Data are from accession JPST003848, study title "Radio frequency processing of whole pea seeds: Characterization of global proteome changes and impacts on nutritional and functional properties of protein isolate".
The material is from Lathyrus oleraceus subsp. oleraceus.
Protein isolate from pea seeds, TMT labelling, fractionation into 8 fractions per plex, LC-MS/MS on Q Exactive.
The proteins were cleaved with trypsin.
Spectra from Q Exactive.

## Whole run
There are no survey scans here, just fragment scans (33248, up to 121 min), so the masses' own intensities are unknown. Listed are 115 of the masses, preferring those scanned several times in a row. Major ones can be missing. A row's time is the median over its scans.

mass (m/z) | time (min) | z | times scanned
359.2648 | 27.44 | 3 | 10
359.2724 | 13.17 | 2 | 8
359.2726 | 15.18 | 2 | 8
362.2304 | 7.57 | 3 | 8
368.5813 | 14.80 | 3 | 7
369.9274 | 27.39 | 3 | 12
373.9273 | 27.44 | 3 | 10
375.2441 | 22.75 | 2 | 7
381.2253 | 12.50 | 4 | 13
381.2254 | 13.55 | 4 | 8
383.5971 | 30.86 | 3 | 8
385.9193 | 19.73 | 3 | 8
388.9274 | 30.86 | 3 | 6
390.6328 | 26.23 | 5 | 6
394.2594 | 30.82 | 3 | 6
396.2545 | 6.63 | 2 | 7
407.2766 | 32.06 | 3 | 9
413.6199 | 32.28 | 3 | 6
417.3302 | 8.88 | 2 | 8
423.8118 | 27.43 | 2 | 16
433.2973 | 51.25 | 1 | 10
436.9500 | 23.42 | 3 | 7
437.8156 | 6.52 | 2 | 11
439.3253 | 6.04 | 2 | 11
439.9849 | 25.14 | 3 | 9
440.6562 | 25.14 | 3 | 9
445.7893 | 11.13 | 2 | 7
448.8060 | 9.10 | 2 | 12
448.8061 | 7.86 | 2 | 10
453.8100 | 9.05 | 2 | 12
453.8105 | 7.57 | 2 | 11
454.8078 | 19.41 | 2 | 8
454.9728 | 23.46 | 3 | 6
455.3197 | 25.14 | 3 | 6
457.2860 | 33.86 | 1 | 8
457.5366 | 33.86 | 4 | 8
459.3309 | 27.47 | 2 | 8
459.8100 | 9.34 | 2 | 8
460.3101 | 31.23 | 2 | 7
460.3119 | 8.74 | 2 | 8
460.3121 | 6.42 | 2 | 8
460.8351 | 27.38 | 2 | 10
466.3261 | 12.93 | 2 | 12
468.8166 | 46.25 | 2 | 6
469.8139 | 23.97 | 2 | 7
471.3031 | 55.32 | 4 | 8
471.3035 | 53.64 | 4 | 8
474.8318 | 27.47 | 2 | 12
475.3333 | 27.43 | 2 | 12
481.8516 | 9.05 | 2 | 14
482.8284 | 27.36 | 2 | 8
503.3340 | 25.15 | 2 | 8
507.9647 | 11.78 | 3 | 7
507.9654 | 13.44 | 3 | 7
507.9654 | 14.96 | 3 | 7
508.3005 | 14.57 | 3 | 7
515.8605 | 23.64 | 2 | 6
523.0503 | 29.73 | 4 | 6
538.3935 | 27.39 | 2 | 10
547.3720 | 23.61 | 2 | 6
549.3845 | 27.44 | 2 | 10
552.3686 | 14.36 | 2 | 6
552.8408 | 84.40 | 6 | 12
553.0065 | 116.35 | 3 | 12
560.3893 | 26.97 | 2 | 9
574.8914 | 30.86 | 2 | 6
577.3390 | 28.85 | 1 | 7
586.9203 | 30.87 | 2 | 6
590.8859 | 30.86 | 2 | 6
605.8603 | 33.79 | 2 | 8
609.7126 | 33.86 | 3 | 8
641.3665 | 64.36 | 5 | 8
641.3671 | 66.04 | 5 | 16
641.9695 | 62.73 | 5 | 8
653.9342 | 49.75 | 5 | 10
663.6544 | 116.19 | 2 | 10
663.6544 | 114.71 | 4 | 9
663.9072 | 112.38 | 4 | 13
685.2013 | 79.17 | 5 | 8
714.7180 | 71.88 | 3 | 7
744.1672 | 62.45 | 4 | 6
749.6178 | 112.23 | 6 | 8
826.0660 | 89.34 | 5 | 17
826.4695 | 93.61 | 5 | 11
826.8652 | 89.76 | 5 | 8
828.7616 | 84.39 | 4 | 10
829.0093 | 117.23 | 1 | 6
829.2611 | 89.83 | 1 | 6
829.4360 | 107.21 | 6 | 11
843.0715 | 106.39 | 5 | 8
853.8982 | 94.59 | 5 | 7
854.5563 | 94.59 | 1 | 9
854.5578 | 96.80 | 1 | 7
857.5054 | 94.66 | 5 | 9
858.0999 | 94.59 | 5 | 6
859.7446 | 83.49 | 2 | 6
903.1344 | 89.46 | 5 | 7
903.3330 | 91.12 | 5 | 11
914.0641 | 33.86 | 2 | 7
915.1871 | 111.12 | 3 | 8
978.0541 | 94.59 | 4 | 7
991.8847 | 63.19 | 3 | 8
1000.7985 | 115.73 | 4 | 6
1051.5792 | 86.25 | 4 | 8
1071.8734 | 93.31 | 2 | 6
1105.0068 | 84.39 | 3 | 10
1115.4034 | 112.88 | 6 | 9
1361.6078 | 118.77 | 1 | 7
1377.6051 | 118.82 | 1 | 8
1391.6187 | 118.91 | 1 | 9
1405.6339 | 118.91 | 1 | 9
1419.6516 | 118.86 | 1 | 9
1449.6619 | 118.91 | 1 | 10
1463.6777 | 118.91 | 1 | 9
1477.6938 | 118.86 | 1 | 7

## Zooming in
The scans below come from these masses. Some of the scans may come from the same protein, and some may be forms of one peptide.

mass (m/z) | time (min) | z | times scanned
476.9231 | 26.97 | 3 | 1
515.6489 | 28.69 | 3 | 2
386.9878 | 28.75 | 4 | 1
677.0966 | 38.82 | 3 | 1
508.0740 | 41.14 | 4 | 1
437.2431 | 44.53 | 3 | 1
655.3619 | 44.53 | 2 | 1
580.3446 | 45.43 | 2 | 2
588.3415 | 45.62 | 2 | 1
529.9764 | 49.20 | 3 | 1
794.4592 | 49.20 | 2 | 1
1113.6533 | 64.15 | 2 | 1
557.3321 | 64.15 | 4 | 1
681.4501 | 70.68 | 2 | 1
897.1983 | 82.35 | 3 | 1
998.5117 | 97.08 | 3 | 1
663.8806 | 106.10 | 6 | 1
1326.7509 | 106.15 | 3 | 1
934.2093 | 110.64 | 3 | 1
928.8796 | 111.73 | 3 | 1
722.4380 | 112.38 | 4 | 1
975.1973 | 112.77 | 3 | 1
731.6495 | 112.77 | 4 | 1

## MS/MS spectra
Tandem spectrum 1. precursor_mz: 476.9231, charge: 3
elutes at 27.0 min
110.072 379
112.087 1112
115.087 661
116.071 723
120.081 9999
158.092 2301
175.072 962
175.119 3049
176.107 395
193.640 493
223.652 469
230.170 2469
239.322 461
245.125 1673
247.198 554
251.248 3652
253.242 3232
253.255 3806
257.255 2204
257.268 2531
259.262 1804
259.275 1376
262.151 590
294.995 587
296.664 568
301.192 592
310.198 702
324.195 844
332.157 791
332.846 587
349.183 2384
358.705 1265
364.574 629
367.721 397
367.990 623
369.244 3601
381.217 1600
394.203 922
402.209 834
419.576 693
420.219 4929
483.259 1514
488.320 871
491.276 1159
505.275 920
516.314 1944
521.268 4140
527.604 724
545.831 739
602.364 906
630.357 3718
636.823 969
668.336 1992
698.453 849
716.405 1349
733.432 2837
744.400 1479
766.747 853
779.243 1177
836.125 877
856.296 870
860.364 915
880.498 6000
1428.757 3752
Peptide: (tmt)-RFNNFTASSR - very high, 99%
From: Proteasome subunit alpha type-6 (KIW84_060180, A0A9D4W288)
Annotation:
imm. R-NH3 112.087
imm. F 120.081
y1-NH3 158.092
SS internal 175.072
y1 175.119
b1(2+) 193.640
intact tag 230.170
y2-NH3 245.125
y2 262.151
b3(2+) 324.195
y3-NH3 332.157
y3 349.183
b4(2+) 381.217
y4-H2O 402.209
y4 420.219
b6(2+) 505.275
b2-NH3 516.314
y5 521.268
b3-NH3 630.357
y6 668.336
b4-NH3 744.400
prec 1428.757

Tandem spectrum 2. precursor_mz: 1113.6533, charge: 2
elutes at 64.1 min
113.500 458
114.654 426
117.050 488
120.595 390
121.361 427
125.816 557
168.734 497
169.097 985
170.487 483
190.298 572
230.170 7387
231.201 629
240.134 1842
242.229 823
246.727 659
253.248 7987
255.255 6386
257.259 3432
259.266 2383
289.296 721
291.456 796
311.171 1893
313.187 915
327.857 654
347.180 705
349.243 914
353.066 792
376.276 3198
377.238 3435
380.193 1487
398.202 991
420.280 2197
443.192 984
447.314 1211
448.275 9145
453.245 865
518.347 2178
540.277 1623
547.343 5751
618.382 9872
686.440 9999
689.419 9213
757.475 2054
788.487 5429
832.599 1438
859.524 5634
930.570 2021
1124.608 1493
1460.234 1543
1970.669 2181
Peptide: (tmt)-FAVAAVAAPAAASAAAPAAAK(tmt) - very high, 99%
From: a variant or close relative of 60S acidic ribosomal protein P0 (KIW84_021144, A0A9D4Y705)
Annotation:
AP internal 169.097
intact tag 230.170
AAP internal 240.134
AAPA internal 311.171
AVAA internal 313.187
a1 349.243
y1 376.276
b1 377.238
PAAAS internal 398.202
a2 420.280
y2 447.314
b2 448.275
y3 518.347
b3 547.343
b4 618.382
y5 686.440
b5 689.419
y6 757.475
b6 788.487
b7 859.524
b8 930.570

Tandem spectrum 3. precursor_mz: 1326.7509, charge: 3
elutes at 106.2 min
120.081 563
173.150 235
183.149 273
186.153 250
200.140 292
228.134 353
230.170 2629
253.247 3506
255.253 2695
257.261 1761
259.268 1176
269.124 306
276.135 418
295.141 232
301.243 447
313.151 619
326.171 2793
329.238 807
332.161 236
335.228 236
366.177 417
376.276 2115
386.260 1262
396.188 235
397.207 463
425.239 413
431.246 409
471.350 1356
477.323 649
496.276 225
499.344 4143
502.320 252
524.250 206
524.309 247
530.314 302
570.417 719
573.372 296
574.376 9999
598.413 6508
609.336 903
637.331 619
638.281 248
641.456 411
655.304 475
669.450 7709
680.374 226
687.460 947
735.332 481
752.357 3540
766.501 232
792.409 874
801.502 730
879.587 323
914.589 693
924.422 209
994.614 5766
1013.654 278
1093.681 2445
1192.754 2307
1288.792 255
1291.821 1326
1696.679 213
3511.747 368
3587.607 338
Peptide: (tmt)-VGLVAPIDVVVPPGNTGLDPSQTSFFQVLNIPTK(tmt) - very high, 99%
From: 60S acidic ribosomal protein P0 (KIW84_021144, A0A9D4Y705)
Annotation:
imm. F 120.081
QV-CO internal 200.140
QV internal 228.134
intact tag 230.170
PGN internal 269.124
FQ internal 276.135
PSQ-H2O internal 295.141
a1 301.243
PSQ internal 313.151
PID internal 326.171
b1 329.238
y4-H2O(2+) 335.228
PPGN internal 366.177
y1 376.276
b2 386.260
APID internal 397.207
PIDV internal 425.239
a3 471.350
y2 477.323
b3 499.344
PPGNTG internal 524.250
PIDVV internal 524.309
a4 570.417
y3 574.376
b4 598.413
a5 641.456
b5 669.450
y4 687.460
b6 766.501
y5 801.502
b7 879.587
y6 914.589
b8 994.614
y7 1013.654
b9 1093.681
b10 1192.754
y9 1288.792
b11 1291.821

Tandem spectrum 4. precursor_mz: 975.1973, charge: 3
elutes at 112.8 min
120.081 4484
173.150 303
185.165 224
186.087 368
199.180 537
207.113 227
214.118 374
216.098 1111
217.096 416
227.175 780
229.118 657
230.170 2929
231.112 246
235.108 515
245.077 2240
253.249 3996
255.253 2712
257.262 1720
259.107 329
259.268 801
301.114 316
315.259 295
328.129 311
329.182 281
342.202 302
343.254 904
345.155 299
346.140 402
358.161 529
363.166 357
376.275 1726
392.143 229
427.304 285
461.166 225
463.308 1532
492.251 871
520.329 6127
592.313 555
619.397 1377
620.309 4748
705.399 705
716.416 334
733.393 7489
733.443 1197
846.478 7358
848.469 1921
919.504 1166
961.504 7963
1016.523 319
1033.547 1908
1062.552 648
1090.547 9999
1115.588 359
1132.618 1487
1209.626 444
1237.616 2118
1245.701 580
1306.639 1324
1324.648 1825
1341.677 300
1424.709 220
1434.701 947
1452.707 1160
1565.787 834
Peptide: [+229.1629]-LC[+45.9877]QLLDEFSQILIVNADNVGSK[+229.1629] - high, 90%
From: 60S acidic ribosomal protein P0 (KIW84_021144, A0A9D4Y705)
Annotation:
imm. F 120.081
NA internal 186.087
LL-CO internal 199.180
FS-CO internal 207.113
VN internal 214.118
SQ internal 216.098
FS-H2O internal 217.096
LL internal 227.175
LD internal 229.118
intact tag 230.170
FS internal 235.108
DE internal 245.077
NAD internal 301.114
a1 315.259
SQI internal 329.182
LLD internal 342.202
b1 343.254
FSQ-H2O internal 345.155
LDE internal 358.161
FSQ internal 363.166
y1 376.275
DEF internal 392.143
y2 463.308
b2 492.251
y3 520.329
a3 592.313
y4 619.397
b3 620.309
a4 705.399
y5-NH3 716.416
b4 733.393
y5 733.443
b5 846.478
y6 848.469
y7 919.504
b6 961.504
y8-NH3 1016.523
y8 1033.547
a7 1062.552
b7 1090.547
y9-NH3 1115.588
y9 1132.618
a8 1209.626
b8 1237.616
y10 1245.701
b9-H2O 1306.639
b9 1324.648
a10 1424.709
b10-H2O 1434.701
b10 1452.707
b11 1565.787

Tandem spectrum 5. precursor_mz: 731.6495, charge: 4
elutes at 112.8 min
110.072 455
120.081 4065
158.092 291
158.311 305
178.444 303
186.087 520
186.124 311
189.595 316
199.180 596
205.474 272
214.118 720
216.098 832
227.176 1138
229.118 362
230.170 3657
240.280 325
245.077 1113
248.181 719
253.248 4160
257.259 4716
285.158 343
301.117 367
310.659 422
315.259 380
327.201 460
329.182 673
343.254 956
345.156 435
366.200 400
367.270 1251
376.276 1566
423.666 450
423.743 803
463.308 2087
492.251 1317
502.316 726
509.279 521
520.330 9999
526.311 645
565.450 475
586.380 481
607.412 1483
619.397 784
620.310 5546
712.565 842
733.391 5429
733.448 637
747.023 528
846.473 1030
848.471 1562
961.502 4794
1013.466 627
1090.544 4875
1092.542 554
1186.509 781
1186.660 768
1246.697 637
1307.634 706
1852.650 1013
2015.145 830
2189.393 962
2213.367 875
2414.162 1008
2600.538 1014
Same neutral mass as scan 4, in a different charge state and at about the same time. Shared peaks include that scan's b6, b7, y1, y2, y3, y4, y5 and y6.
Peptide: [+229.1629]-LC[+45.9877]QLLDEFSQILIVNADNVGSK[+229.1629] - high, 90%
From: 60S acidic ribosomal protein P0 (KIW84_021144, A0A9D4Y705)
Annotation:
imm. F 120.081
NA-CO internal 158.092
NA internal 186.087
VN-CO internal 186.124
LL-CO internal 199.180
VN internal 214.118
SQ internal 216.098
LL internal 227.176
LD internal 229.118
intact tag 230.170
DE internal 245.077
VNA internal 285.158
a1 315.259
IVN internal 327.201
SQI internal 329.182
b1 343.254
y1 376.276
y2 463.308
b2 492.251
y3-H2O 502.316
y3 520.330
y4 619.397
b3 620.310
b4 733.391
y5 733.448
b5 846.473
y6 848.471
b6 961.502
b7 1090.544
b9-NH3 1307.634

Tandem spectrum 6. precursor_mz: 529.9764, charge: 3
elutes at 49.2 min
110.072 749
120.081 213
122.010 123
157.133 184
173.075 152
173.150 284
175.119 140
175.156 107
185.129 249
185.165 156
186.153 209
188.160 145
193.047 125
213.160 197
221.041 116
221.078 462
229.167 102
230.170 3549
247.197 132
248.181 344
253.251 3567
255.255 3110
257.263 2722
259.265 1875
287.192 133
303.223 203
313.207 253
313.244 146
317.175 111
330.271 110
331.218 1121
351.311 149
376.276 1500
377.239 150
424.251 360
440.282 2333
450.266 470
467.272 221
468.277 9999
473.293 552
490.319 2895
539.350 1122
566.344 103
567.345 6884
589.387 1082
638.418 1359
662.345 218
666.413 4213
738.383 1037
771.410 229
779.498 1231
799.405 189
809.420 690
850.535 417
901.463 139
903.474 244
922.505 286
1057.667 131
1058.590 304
Peptide: [+229.1629]-THVVLAC[+45.9877]VNK[+229.1629] - high, 90%
From: Proteasome subunit alpha type-6 (KIW84_060180, A0A9D4W288)
Annotation:
imm. H 110.072
LA-CO internal 157.133
LA internal 185.129
VL-CO internal 185.165
AC[+45.9877]-CO internal 193.047
VL internal 213.160
AC[+45.9877] internal 221.041
intact tag 230.170
a1 303.223
b1 331.218
y1 376.276
a2 440.282
b2-H2O 450.266
b2 468.277
y2-NH3 473.293
y2 490.319
a3 539.350
b3 567.345
y3 589.387
a4 638.418
b4 666.413
y4 738.383
b5 779.498
y5 809.420
b6 850.535
y6 922.505

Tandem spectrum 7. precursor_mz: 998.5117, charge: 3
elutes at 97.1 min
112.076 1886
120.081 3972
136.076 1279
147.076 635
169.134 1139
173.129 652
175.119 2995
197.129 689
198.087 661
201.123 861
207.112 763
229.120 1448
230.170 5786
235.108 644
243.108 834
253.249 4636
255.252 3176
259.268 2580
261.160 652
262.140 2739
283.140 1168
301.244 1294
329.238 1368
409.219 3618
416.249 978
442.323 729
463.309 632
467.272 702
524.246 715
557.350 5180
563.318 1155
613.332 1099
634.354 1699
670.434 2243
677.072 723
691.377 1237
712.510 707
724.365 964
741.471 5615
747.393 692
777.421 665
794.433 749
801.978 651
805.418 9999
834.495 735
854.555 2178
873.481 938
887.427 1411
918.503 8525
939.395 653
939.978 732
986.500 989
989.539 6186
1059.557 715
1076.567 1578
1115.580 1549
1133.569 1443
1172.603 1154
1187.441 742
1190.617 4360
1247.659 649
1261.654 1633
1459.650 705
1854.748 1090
Peptide: (tmt)-WFAGNLASGGAAGASSLLFVYSLDYAR - high, 90%
From: ADP/ATP translocase (KIW84_055775, A0A9D5AIV8)
Annotation:
imm. F 120.081
imm. Y 136.076
SL-CO internal 173.129
y1 175.119
SL internal 201.123
YA-CO internal 207.112
LD internal 229.120
intact tag 230.170
YA internal 235.108
AGN internal 243.108
LF internal 261.160
y3 409.219
b1 416.249
y4 524.246
b2 563.318
b3 634.354
b4 691.377
y6 724.365
a5 777.421
b5 805.418
y7 887.427
b6 918.503
y8 986.500
b7 989.539
b8-NH3 1059.557
b8 1076.567
b9-H2O 1115.580
y9 1133.569
b10-H2O 1172.603
b10 1190.617
b11 1261.654

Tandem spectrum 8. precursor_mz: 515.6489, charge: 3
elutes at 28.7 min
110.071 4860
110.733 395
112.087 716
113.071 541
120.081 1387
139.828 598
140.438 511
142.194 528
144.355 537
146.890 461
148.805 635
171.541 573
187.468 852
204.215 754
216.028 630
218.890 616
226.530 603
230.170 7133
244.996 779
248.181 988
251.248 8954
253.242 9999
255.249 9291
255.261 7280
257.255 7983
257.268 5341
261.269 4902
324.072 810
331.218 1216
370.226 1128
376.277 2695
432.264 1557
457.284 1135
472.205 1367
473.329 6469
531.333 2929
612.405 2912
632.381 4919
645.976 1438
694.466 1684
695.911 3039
Peptide: (tmt)-TTVTFHRPK(tmt) - very high, 99%
From: 50S ribosomal protein L23, chloroplastic (KIW84_057810, A0A9D4X363)
Annotation:
imm. H 110.071
imm. R-NH3 112.087
imm. F 120.081
intact tag 230.170
b1 331.218
y1 376.277
b2 432.264
y5(2+) 457.284
y2 473.329
b3 531.333
y3-NH3 612.405
b4 632.381

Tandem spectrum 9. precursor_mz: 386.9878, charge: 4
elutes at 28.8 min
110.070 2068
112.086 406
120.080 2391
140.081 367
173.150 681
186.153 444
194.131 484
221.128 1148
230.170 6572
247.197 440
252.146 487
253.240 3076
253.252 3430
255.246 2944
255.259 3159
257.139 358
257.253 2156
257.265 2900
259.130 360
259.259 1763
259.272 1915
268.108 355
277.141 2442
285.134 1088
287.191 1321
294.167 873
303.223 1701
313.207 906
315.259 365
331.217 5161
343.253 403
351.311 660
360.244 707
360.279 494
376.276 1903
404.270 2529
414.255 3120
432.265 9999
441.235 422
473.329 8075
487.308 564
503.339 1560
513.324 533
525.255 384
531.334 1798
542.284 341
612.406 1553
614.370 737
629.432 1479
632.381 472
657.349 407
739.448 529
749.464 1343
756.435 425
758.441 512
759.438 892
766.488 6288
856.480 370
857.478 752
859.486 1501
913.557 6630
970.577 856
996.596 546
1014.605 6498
The same neutral mass as scan 8, in a different charge state and at about the same time. The peaks in common include that scan's b1, b2, b3, b4, y1 and y2.
Peptide: (tmt)-TTVTFHRPK(tmt) - very high, 99%
From: 50S ribosomal protein L23, chloroplastic (KIW84_057810, A0A9D4X363)
Annotation:
imm. H 110.070
imm. R-NH3 112.086
imm. F 120.080
intact tag 230.170
FH-CO internal 257.139
FH internal 285.134
HR internal 294.167
a1 303.223
b1 331.217
y1 376.276
a2 404.270
b2-H2O 414.255
b2 432.265
FHR internal 441.235
y2 473.329
a3 503.339
b3-H2O 513.324
b3 531.334
TFHR internal 542.284
y3-NH3 612.406
b4-H2O 614.370
y3 629.432
b4 632.381
y4-NH3 749.464
y4 766.488
y5 913.557
y6-H2O 996.596
y6 1014.605

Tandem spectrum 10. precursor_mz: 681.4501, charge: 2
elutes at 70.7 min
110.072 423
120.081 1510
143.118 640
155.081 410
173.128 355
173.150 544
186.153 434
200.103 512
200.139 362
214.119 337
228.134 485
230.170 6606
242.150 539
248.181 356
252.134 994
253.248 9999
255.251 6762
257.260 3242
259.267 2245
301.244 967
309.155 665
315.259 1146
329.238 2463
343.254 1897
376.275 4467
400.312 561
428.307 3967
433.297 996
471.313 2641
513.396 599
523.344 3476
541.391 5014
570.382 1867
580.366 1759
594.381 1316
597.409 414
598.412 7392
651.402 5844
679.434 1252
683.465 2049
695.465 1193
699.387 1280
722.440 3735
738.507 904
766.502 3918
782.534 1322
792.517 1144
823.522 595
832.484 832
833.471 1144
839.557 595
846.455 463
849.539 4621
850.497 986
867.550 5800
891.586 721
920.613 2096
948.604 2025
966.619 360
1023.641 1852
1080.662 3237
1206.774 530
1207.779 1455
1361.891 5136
Peptide: (tmt)-LQVLVFGK(tmt) - very high, 99%
From: ADP/ATP translocase (KIW84_055775, A0A9D5AIV8)
Annotation:
imm. F 120.081
intact tag 230.170
a1 315.259
b1 343.254
y1 376.275
y2 433.297
b2 471.313
b3 570.382
y3 580.366
y4 679.434
b4 683.465
b5 782.534
y5 792.517
y6 891.586
prec 1361.891

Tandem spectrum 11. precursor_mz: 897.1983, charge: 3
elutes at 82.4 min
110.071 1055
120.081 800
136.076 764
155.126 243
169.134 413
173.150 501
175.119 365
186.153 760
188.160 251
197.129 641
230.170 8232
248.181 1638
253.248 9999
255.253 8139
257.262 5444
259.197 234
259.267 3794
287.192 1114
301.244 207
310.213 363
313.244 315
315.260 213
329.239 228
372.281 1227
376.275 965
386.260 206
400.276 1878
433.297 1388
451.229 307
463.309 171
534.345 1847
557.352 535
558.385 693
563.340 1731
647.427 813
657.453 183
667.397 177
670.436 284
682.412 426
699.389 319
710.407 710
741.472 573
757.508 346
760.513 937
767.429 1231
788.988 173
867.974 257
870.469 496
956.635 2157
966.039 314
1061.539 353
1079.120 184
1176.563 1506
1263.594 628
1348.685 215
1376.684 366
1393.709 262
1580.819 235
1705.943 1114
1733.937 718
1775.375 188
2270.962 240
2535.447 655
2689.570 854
Peptide: (tmt)-GLYFGMYDSLK(tmt)PVLLTGK(tmt) - very high, 99%
From: ADP/ATP translocase (KIW84_055775, A0A9D5AIV8)
Annotation:
imm. F 120.081
imm. Y 136.076
intact tag 230.170
a1 259.197
b1 287.192
PVL internal 310.213
a2 372.281
y1 376.275
b2 400.276
y2 433.297
y3 534.345
SLK(tmt) internal 558.385
b3 563.340
y4 647.427
y8(2+) 657.453
a4 682.412
b4 710.407
y10(2+) 757.508
y5 760.513
b5 767.429
y7 956.635
b7 1061.539
b8 1176.563
b9 1263.594
a10 1348.685
b10 1376.684
a11 1705.943
b11 1733.937
prec 2689.570

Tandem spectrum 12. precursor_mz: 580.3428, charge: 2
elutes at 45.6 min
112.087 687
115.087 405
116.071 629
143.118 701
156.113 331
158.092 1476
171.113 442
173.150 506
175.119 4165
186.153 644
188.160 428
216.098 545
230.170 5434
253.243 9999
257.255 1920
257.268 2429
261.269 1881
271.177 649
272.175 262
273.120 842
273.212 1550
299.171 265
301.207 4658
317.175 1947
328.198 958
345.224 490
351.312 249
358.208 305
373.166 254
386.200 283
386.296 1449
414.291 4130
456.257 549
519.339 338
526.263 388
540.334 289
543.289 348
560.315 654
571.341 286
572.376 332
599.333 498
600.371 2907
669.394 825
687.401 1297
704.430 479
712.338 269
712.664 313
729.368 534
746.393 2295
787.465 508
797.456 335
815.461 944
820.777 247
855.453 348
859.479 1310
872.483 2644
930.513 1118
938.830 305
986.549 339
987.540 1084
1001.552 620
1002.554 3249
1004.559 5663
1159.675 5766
Peptide: (tmt)-AIWSQGIR - very high, 99%
From: 60S ribosomal protein L31 (KIW84_070551, A0A9D4ZUL2)
Annotation:
imm. R-NH3 112.087
y1-NH3 158.092
y1 175.119
intact tag 230.170
y2-NH3 271.177
SQG internal 273.120
a1 273.212
QGI internal 299.171
b1 301.207
y3-NH3 328.198
y3 345.224
SQGI internal 386.200
a2 386.296
b2 414.291
y4-NH3 456.257
y5-NH3 543.289
y5 560.315
prec-H2O(2+) 571.341
a3 572.376
b3 600.371
b4-H2O 669.394
b4 687.401
y6-NH3 729.368
y6 746.393
a5 787.465
b5-H2O 797.456
b5 815.461
b6-NH3 855.453
y7 859.479
b6 872.483
prec 1159.675

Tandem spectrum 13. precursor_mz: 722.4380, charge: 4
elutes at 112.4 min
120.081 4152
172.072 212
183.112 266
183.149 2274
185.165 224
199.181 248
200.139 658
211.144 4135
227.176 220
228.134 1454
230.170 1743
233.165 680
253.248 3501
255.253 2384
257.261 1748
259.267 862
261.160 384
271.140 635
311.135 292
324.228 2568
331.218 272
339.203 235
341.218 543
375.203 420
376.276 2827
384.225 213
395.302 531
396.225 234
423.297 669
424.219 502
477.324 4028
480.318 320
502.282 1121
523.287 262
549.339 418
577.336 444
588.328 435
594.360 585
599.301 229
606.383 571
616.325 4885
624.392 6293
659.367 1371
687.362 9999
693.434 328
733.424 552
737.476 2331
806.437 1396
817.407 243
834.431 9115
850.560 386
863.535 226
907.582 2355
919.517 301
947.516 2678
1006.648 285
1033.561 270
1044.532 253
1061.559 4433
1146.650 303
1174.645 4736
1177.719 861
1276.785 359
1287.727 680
Peptide: (tmt)-TGNNAFINLIPLLVGNVGLIFTK(tmt) - very high, 99%
From: 60S acidic ribosomal protein P0 (KIW84_021144, A0A9D4Y705)
Annotation:
imm. F 120.081
GN internal 172.072
IP-CO internal 183.149
LI-CO internal 199.181
IN-CO internal 200.139
IP internal 211.144
LI internal 227.176
IN internal 228.134
intact tag 230.170
FI-CO internal 233.165
FI internal 261.160
VGN internal 271.140
LIP internal 324.228
b1 331.218
INL internal 341.218
FIN internal 375.203
y1 376.276
LVGN internal 384.225
PLLV internal 423.297
y2 477.324
PLLVG internal 480.318
b3 502.282
a4 588.328
PLLVGN internal 594.360
b4-NH3 599.301
y3-H2O 606.383
b4 616.325
y3 624.392
a5 659.367
b5 687.362
y4 737.476
a6 806.437
b6-NH3 817.407
b6 834.431
y5 850.560
y6 907.582
a7 919.517
b7 947.516
y7 1006.648
a8 1033.561
b8-NH3 1044.532
b8 1061.559
a9 1146.650
b9 1174.645
y9 1177.719
y10 1276.785
b10 1287.727

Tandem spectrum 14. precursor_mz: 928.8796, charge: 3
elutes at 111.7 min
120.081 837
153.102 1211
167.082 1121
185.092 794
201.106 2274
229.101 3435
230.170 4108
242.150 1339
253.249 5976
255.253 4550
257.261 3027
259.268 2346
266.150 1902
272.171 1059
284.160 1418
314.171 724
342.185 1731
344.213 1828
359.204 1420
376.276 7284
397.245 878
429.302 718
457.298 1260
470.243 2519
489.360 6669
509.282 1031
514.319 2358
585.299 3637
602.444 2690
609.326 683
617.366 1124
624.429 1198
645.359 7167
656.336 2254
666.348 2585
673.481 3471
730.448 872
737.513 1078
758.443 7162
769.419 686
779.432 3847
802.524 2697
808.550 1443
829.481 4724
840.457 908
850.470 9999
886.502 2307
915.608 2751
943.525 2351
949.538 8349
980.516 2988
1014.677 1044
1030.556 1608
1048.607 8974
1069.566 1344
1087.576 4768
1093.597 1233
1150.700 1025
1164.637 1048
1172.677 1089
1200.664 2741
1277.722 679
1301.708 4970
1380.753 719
Peptide: (tmt)-NIGMIAGGSGITPMLQVIEAILK(tmt) - very high, 99%
From: NADH-cytochrome b5 reductase (KIW84_041359, A0A9D4XCF2)
Annotation:
PM-CO internal 201.106
PM internal 229.101
intact tag 230.170
LQ internal 242.150
IEA internal 314.171
PML internal 342.185
b1 344.213
y1 376.276
a2 429.302
b2 457.298
PMLQ internal 470.243
y2 489.360
b3 514.319
y3 602.444
a4 617.366
b4 645.359
y4 673.481
a5 730.448
b5 758.443
y5 802.524
b6 829.481
b7 886.502
y6 915.608
b8 943.525
y7 1014.677
b9 1030.556
b10-H2O 1069.566
b10 1087.576
b11 1200.664
b12 1301.708
b13-H2O 1380.753
Apparently also in the isolation window: (tmt)-TM(ox)FGIAVVPSVLLALGMAIAPESPR, 3+, precursor 929.20. Ions: y2 272.171, y3 359.204, y5 585.299, y6 656.336, y7 769.419, y8 840.457

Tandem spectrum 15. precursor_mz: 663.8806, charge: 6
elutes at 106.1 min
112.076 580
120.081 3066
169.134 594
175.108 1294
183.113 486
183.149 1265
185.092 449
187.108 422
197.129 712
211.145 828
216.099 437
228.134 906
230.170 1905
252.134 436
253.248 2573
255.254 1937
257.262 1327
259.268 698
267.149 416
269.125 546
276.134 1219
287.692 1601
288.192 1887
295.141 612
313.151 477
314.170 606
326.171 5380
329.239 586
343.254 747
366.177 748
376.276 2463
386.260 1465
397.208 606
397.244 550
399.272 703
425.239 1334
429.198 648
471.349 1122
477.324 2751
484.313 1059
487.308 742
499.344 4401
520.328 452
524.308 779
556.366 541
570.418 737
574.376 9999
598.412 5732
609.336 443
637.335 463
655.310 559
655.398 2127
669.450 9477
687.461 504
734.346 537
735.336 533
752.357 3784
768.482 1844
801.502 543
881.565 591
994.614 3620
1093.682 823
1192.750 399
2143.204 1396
Same neutral mass as scan 3, in a different charge state and at about the same time. Shared peaks include that scan's b8, b9, b10, y1, y2, y3, y4 and y5.
Peptide: (tmt)-VGLVAPIDVVVPPGNTGLDPSQTSFFQVLNIPTK(tmt) - high, 90%
From: 60S acidic ribosomal protein P0 (KIW84_021144, A0A9D4Y705)
Annotation:
imm. F 120.081
VP-CO internal 169.134
PI-CO internal 183.149
PS internal 185.092
VP internal 197.129
PI internal 211.145
NT internal 216.099
QV internal 228.134
intact tag 230.170
PPG internal 252.134
PGN internal 269.125
FQ internal 276.134
y3(2+) 287.692
PSQ-H2O internal 295.141
PSQ internal 313.151
DVV internal 314.170
PID internal 326.171
b1 329.239
PPGN internal 366.177
y1 376.276
b2 386.260
APID internal 397.208
PIDV internal 425.239
a3 471.349
y2 477.324
b3 499.344
PIDVV internal 524.308
y3-H2O 556.366
a4 570.418
y3 574.376
b4 598.412
b5 669.450
y4 687.461
y5 801.502
b8 994.614
b9 1093.682
b10 1192.750

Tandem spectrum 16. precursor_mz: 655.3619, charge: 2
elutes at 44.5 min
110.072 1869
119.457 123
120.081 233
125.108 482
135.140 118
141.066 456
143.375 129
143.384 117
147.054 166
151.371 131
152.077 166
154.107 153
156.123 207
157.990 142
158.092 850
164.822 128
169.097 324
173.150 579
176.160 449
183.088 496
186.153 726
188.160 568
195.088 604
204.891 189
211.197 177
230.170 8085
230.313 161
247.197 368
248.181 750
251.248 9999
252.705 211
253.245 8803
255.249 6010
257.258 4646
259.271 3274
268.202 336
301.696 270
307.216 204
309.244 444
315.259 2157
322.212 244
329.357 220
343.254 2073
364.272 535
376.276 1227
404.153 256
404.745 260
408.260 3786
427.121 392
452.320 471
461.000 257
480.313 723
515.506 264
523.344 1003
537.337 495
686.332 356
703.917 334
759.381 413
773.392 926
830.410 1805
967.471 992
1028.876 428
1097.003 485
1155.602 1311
Peptide: [+229.1629]-LHGC[+45.9877]TFK[+229.1629] - high, 90%
From: 60S ribosomal protein L31 (KIW84_070551, A0A9D4ZUL2)
Annotation:
imm. H 110.072
imm. F 120.081
intact tag 230.170
a1 315.259
b1 343.254
y1 376.276
a2 452.320
b2 480.313
y2 523.344
b3 537.337
b4 686.332
y4 773.392
y5 830.410
y6 967.471

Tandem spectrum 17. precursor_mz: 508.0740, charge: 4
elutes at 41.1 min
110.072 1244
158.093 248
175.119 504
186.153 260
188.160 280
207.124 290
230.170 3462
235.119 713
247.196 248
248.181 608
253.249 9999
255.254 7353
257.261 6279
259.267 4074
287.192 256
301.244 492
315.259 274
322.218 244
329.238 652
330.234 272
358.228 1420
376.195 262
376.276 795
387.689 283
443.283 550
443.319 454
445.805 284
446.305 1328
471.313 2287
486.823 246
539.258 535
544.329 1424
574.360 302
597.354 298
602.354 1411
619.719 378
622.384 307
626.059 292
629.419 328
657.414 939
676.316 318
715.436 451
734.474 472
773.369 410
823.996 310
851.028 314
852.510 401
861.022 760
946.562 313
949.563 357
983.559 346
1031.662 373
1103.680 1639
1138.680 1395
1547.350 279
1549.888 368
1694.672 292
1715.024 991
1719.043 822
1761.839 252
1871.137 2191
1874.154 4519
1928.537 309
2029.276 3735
Peptide: (tmt)-VNTLIRPDGTK(tmt)K(tmt) - high, 90%
From: 50S ribosomal protein L23, chloroplastic (KIW84_057810, A0A9D4X363)
Annotation:
intact tag 230.170
a1 301.244
b1 329.238
y1 376.276
b2 443.283
y4(2+) 446.305
b3 544.329
a4 629.419
b4 657.414
y9-H2O(2+) 734.474
y11(2+) 851.028
y6 1103.680
b8 1138.680
prec 2029.276

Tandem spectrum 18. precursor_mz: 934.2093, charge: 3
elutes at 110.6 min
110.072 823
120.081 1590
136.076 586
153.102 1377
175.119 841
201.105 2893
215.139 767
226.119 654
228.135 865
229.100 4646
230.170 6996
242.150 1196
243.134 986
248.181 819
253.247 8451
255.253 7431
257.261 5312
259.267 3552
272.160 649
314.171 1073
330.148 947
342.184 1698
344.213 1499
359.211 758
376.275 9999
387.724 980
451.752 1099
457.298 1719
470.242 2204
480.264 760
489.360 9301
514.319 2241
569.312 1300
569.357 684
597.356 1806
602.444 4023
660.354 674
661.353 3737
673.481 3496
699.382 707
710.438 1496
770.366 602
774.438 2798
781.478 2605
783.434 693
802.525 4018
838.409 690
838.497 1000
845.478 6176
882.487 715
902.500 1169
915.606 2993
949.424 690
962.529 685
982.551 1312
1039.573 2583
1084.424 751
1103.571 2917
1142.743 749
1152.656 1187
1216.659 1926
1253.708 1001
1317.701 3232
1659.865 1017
Against scan 14, the neutral mass is about 15.99 Da heavier. Shared peaks include scan 14's b2, b3, y1, y2, y3, y4, y5 and y6. Moved by the same mass: scan 14's b4 to 661.353, b5 to 774.438, b6 to 845.478, b7 to 902.500, b10 to 1103.571.
Peptide: (tmt)-NIGM(ox)IAGGSGITPMLQVIEAILK(tmt) - very high, 99%
From: NADH-cytochrome b5 reductase (KIW84_041359, A0A9D4XCF2)
Annotation:
PM-CO internal 201.105
IT internal 215.139
QV internal 228.135
PM internal 229.100
intact tag 230.170
LQ internal 242.150
IE internal 243.134
GIT internal 272.160
IEA internal 314.171
TPM internal 330.148
PML internal 342.184
b1 344.213
y1 376.275
b2 457.298
PMLQ internal 470.242
y2 489.360
b3 514.319
PMLQV internal 569.312
b4-CH4SO 597.356
y3 602.444
b4 661.353
y4 673.481
b5-CH4SO 710.438
b5 774.438
b6-CH4SO 781.478
y5 802.525
b7-CH4SO 838.497
b6 845.478
b7 902.500
y6 915.606
b9-CH4SO 982.551
b10-CH4SO 1039.573
b10 1103.571
y8 1142.743
b11-CH4SO 1152.656
b11 1216.659
b12-CH4SO 1253.708
b12 1317.701

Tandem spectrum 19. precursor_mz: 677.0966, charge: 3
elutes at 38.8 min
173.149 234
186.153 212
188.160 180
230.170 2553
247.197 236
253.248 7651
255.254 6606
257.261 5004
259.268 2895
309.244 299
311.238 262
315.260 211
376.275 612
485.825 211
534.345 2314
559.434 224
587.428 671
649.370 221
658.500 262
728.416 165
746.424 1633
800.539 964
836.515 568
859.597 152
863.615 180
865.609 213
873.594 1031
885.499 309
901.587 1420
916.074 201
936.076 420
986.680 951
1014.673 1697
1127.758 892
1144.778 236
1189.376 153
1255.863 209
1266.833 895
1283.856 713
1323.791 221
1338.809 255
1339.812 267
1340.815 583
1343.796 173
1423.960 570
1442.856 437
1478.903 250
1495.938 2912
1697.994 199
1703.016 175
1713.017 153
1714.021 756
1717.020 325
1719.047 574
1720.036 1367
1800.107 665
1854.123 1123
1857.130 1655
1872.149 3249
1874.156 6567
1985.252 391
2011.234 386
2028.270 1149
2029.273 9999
Peptide: (tmt)-K(tmt)VNTLIRPDGTK(tmt) - very high, 99%
From: 50S ribosomal protein L23, chloroplastic (KIW84_057810, A0A9D4X363)
Annotation:
intact tag 230.170
y1 376.275
y3 534.345
a1 559.434
b1 587.428
y4 649.370
a2 658.500
y5-H2O 728.416
y5 746.424
b3 800.539
a4 873.594
y6-NH3 885.499
b4 901.587
a5 986.680
b5 1014.673
b6 1127.758
a7 1255.863
b7-NH3 1266.833
b7 1283.856
y10 1343.796
y11 1442.856
b9-NH3 1478.903
b9 1495.938
prec 2029.273

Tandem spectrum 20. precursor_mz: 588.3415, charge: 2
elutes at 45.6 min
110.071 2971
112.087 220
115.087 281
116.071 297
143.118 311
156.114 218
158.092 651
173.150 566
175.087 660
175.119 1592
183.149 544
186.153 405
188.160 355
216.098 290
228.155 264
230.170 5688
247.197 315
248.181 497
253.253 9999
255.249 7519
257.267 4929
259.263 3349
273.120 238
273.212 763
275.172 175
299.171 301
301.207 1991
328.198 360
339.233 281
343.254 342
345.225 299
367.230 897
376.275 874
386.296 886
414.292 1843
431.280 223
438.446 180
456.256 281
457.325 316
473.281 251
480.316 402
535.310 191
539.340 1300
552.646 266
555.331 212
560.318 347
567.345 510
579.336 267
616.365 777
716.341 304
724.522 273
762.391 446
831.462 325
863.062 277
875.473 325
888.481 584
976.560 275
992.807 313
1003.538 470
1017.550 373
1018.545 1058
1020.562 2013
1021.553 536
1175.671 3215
Compared with scan 12, this peptide measures about 16.00 Da heavier. Shared peaks include scan 12's b1, b2, y1, y3 and y5. Moved by the same mass: that scan's b3 to 616.365, b5 to 831.462, b6 to 888.481, y6 to 762.391, y7 to 875.473.
Peptide: (tmt)-AIW(ox)SQGIR - high, 90%
From: 60S ribosomal protein L31 (KIW84_070551, A0A9D4ZUL2)
Annotation:
imm. R-NH3 112.087
y1-NH3 158.092
y1 175.119
intact tag 230.170
a1 273.212
b1 301.207
y3-NH3 328.198
y3 345.225
a2 386.296
b2 414.292
y4-NH3 456.256
y4 473.281
y5 560.318
prec-H2O(2+) 579.336
b3 616.365
y6 762.391
b5 831.462
y7 875.473
b6 888.481
prec 1175.671

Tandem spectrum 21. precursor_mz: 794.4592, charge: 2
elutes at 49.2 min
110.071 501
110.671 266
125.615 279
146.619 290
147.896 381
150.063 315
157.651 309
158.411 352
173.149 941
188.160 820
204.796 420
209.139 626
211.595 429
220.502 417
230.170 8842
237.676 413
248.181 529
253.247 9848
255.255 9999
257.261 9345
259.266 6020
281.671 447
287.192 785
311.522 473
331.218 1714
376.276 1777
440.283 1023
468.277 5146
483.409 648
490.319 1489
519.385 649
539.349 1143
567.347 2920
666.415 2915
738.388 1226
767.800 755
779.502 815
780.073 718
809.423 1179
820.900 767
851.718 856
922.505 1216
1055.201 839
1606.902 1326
The same neutral mass as scan 6, in a different charge state and at about the same time. Shared peaks include that scan's b3, b4, b5, y1, y2, y4, y5 and y6.
Peptide: [+229.1629]-THVVLAC[+45.9877]VNK[+229.1629] - high, 90%
From: Proteasome subunit alpha type-6 (KIW84_060180, A0A9D4W288)
Annotation:
imm. H 110.071
intact tag 230.170
b1 331.218
y1 376.276
a2 440.283
b2 468.277
y2 490.319
a3 539.349
b3 567.347
b4 666.415
y4 738.388
b5 779.502
y5 809.423
y6 922.505

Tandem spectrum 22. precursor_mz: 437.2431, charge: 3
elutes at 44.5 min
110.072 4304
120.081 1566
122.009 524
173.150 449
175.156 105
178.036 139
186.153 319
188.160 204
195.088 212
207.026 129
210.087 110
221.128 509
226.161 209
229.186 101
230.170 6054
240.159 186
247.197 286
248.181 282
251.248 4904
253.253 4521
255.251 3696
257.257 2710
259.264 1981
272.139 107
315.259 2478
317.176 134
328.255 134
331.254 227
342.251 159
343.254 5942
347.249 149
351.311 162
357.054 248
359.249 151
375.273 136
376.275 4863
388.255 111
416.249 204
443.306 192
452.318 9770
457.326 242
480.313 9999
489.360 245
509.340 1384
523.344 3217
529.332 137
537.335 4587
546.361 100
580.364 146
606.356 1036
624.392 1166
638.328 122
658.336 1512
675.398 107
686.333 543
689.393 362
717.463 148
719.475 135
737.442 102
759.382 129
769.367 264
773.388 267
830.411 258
The same neutral mass as scan 16, in a different charge state and at about the same time. Shared peaks include scan 16's b1, b2, b3, b4, y1, y2, y4 and y5.
Peptide: [+229.1629]-LHGC[+45.9877]TFK[+229.1629] - high, 90%
From: 60S ribosomal protein L31 (KIW84_070551, A0A9D4ZUL2)
Annotation:
imm. H 110.072
imm. F 120.081
HG internal 195.088
GC[+45.9877] internal 207.026
intact tag 230.170
a1 315.259
b1 343.254
y1-NH3 359.249
y1 376.275
a2 452.318
b2 480.313
a3 509.340
y2 523.344
b3 537.335
y3 624.392
a4 658.336
b4 686.333
b5-H2O 769.367
y4 773.388
y5 830.411

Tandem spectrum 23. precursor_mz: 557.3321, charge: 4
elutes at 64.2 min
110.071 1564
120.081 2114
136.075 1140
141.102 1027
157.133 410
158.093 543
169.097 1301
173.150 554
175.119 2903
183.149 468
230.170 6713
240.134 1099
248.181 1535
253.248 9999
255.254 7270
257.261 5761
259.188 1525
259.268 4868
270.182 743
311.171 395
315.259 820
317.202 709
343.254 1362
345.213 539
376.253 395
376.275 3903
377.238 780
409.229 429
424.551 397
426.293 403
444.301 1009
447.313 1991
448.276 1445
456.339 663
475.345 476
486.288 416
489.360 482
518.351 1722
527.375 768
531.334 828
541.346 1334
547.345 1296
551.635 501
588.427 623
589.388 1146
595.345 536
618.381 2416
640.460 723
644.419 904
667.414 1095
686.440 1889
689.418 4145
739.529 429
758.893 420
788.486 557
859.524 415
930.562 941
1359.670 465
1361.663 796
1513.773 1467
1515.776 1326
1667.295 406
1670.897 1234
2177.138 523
The same neutral mass as scan 2, at another charge and at about the same time. Shared peaks include that scan's b5, b6, b7, b8, y1, y2, y3 and y5.
Peptide: (tmt)-FAVAAVAAPAAASAAAPAAAK(tmt) - very high, 99%
From: a variant or close relative of 60S acidic ribosomal protein P0 (KIW84_021144, A0A9D4Y705)
Annotation:
imm. F 120.081
intact tag 230.170
AAP internal 240.134
AAPA internal 311.171
y1 376.275
b1 377.238
y2 447.313
b2 448.276
y3 518.351
b3 547.345
y4 589.388
b4 618.381
y5 686.440
b5 689.418
b6 788.486
b7 859.524
b8 930.562

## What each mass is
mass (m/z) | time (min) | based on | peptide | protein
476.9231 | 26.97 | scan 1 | (tmt)-RFNNFTASSR | Proteasome subunit alpha type-6 (A0A9D4W288)
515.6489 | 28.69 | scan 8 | (tmt)-TTVTFHRPK(tmt) | 50S ribosomal protein L23, chloroplastic (A0A9D4X363)
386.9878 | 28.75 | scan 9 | (tmt)-TTVTFHRPK(tmt) | 50S ribosomal protein L23, chloroplastic (A0A9D4X363)
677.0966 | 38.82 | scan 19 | (tmt)-K(tmt)VNTLIRPDGTK(tmt) | 50S ribosomal protein L23, chloroplastic (A0A9D4X363)
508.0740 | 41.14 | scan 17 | (tmt)-VNTLIRPDGTK(tmt)K(tmt) | 50S ribosomal protein L23, chloroplastic (A0A9D4X363)
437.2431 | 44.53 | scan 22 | [+229.1629]-LHGC[+45.9877]TFK[+229.1629] | 60S ribosomal protein L31 (A0A9D4ZUL2)
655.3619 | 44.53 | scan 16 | [+229.1629]-LHGC[+45.9877]TFK[+229.1629] | 60S ribosomal protein L31 (A0A9D4ZUL2)
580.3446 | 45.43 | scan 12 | (tmt)-AIWSQGIR | 60S ribosomal protein L31 (A0A9D4ZUL2)
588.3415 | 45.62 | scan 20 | (tmt)-AIW(ox)SQGIR | 60S ribosomal protein L31 (A0A9D4ZUL2)
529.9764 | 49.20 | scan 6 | [+229.1629]-THVVLAC[+45.9877]VNK[+229.1629] | Proteasome subunit alpha type-6 (A0A9D4W288)
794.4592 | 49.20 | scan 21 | [+229.1629]-THVVLAC[+45.9877]VNK[+229.1629] | Proteasome subunit alpha type-6 (A0A9D4W288)
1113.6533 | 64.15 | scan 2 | (tmt)-FAVAAVAAPAAASAAAPAAAK(tmt) | a variant or close relative of 60S acidic ribosomal protein P0 (A0A9D4Y705)
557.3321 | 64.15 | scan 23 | (tmt)-FAVAAVAAPAAASAAAPAAAK(tmt) | a variant or close relative of 60S acidic ribosomal protein P0 (A0A9D4Y705)
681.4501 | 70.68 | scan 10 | (tmt)-LQVLVFGK(tmt) | ADP/ATP translocase (A0A9D5AIV8)
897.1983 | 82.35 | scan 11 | (tmt)-GLYFGMYDSLK(tmt)PVLLTGK(tmt) | ADP/ATP translocase (A0A9D5AIV8)
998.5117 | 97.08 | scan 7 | (tmt)-WFAGNLASGGAAGASSLLFVYSLDYAR | ADP/ATP translocase (A0A9D5AIV8)
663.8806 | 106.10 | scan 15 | (tmt)-VGLVAPIDVVVPPGNTGLDPSQTSFFQVLNIPTK(tmt) | 60S acidic ribosomal protein P0 (A0A9D4Y705)
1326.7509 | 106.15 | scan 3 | (tmt)-VGLVAPIDVVVPPGNTGLDPSQTSFFQVLNIPTK(tmt) | 60S acidic ribosomal protein P0 (A0A9D4Y705)
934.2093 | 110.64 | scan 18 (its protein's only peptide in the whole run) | (tmt)-NIGM(ox)IAGGSGITPMLQVIEAILK(tmt) | NADH-cytochrome b5 reductase (A0A9D4XCF2) (rests on one peptide)
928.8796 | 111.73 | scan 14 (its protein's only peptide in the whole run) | (tmt)-NIGMIAGGSGITPMLQVIEAILK(tmt) | NADH-cytochrome b5 reductase (A0A9D4XCF2) (rests on one peptide)
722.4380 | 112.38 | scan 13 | (tmt)-TGNNAFINLIPLLVGNVGLIFTK(tmt) | 60S acidic ribosomal protein P0 (A0A9D4Y705)
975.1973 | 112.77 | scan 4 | [+229.1629]-LC[+45.9877]QLLDEFSQILIVNADNVGSK[+229.1629] | 60S acidic ribosomal protein P0 (A0A9D4Y705)
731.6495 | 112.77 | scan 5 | [+229.1629]-LC[+45.9877]QLLDEFSQILIVNADNVGSK[+229.1629] | 60S acidic ribosomal protein P0 (A0A9D4Y705)

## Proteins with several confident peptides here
- Scans 1, 6 and 21: 2 peptides of Proteasome subunit alpha type-6 (KIW84_060180, A0A9D4W288). These scans cover residues 72-81 and 205-214 of its 315 residues.
- Scans 2, 3, 4, 5, 13, 15 and 23: 4 peptides of 60S acidic ribosomal protein P0 (KIW84_021144, A0A9D4Y705) or of its close relatives.
- Scans 7, 10 and 11: 3 peptides of ADP/ATP translocase (KIW84_055775, A0A9D5AIV8). These scans cover residues 184-210, 263-280 and 366-373 of its 380 residues.
- Scans 8, 9, 17 and 19: 3 peptides of 50S ribosomal protein L23, chloroplastic (KIW84_057810, A0A9D4X363). These scans cover residues 61-69 and 142-154 of its 175 residues.
- Scans 12, 16, 20 and 22: 2 peptides of 60S ribosomal protein L31 (KIW84_070551, A0A9D4ZUL2). These scans cover residues 79-85 and 117-124 of its 174 residues.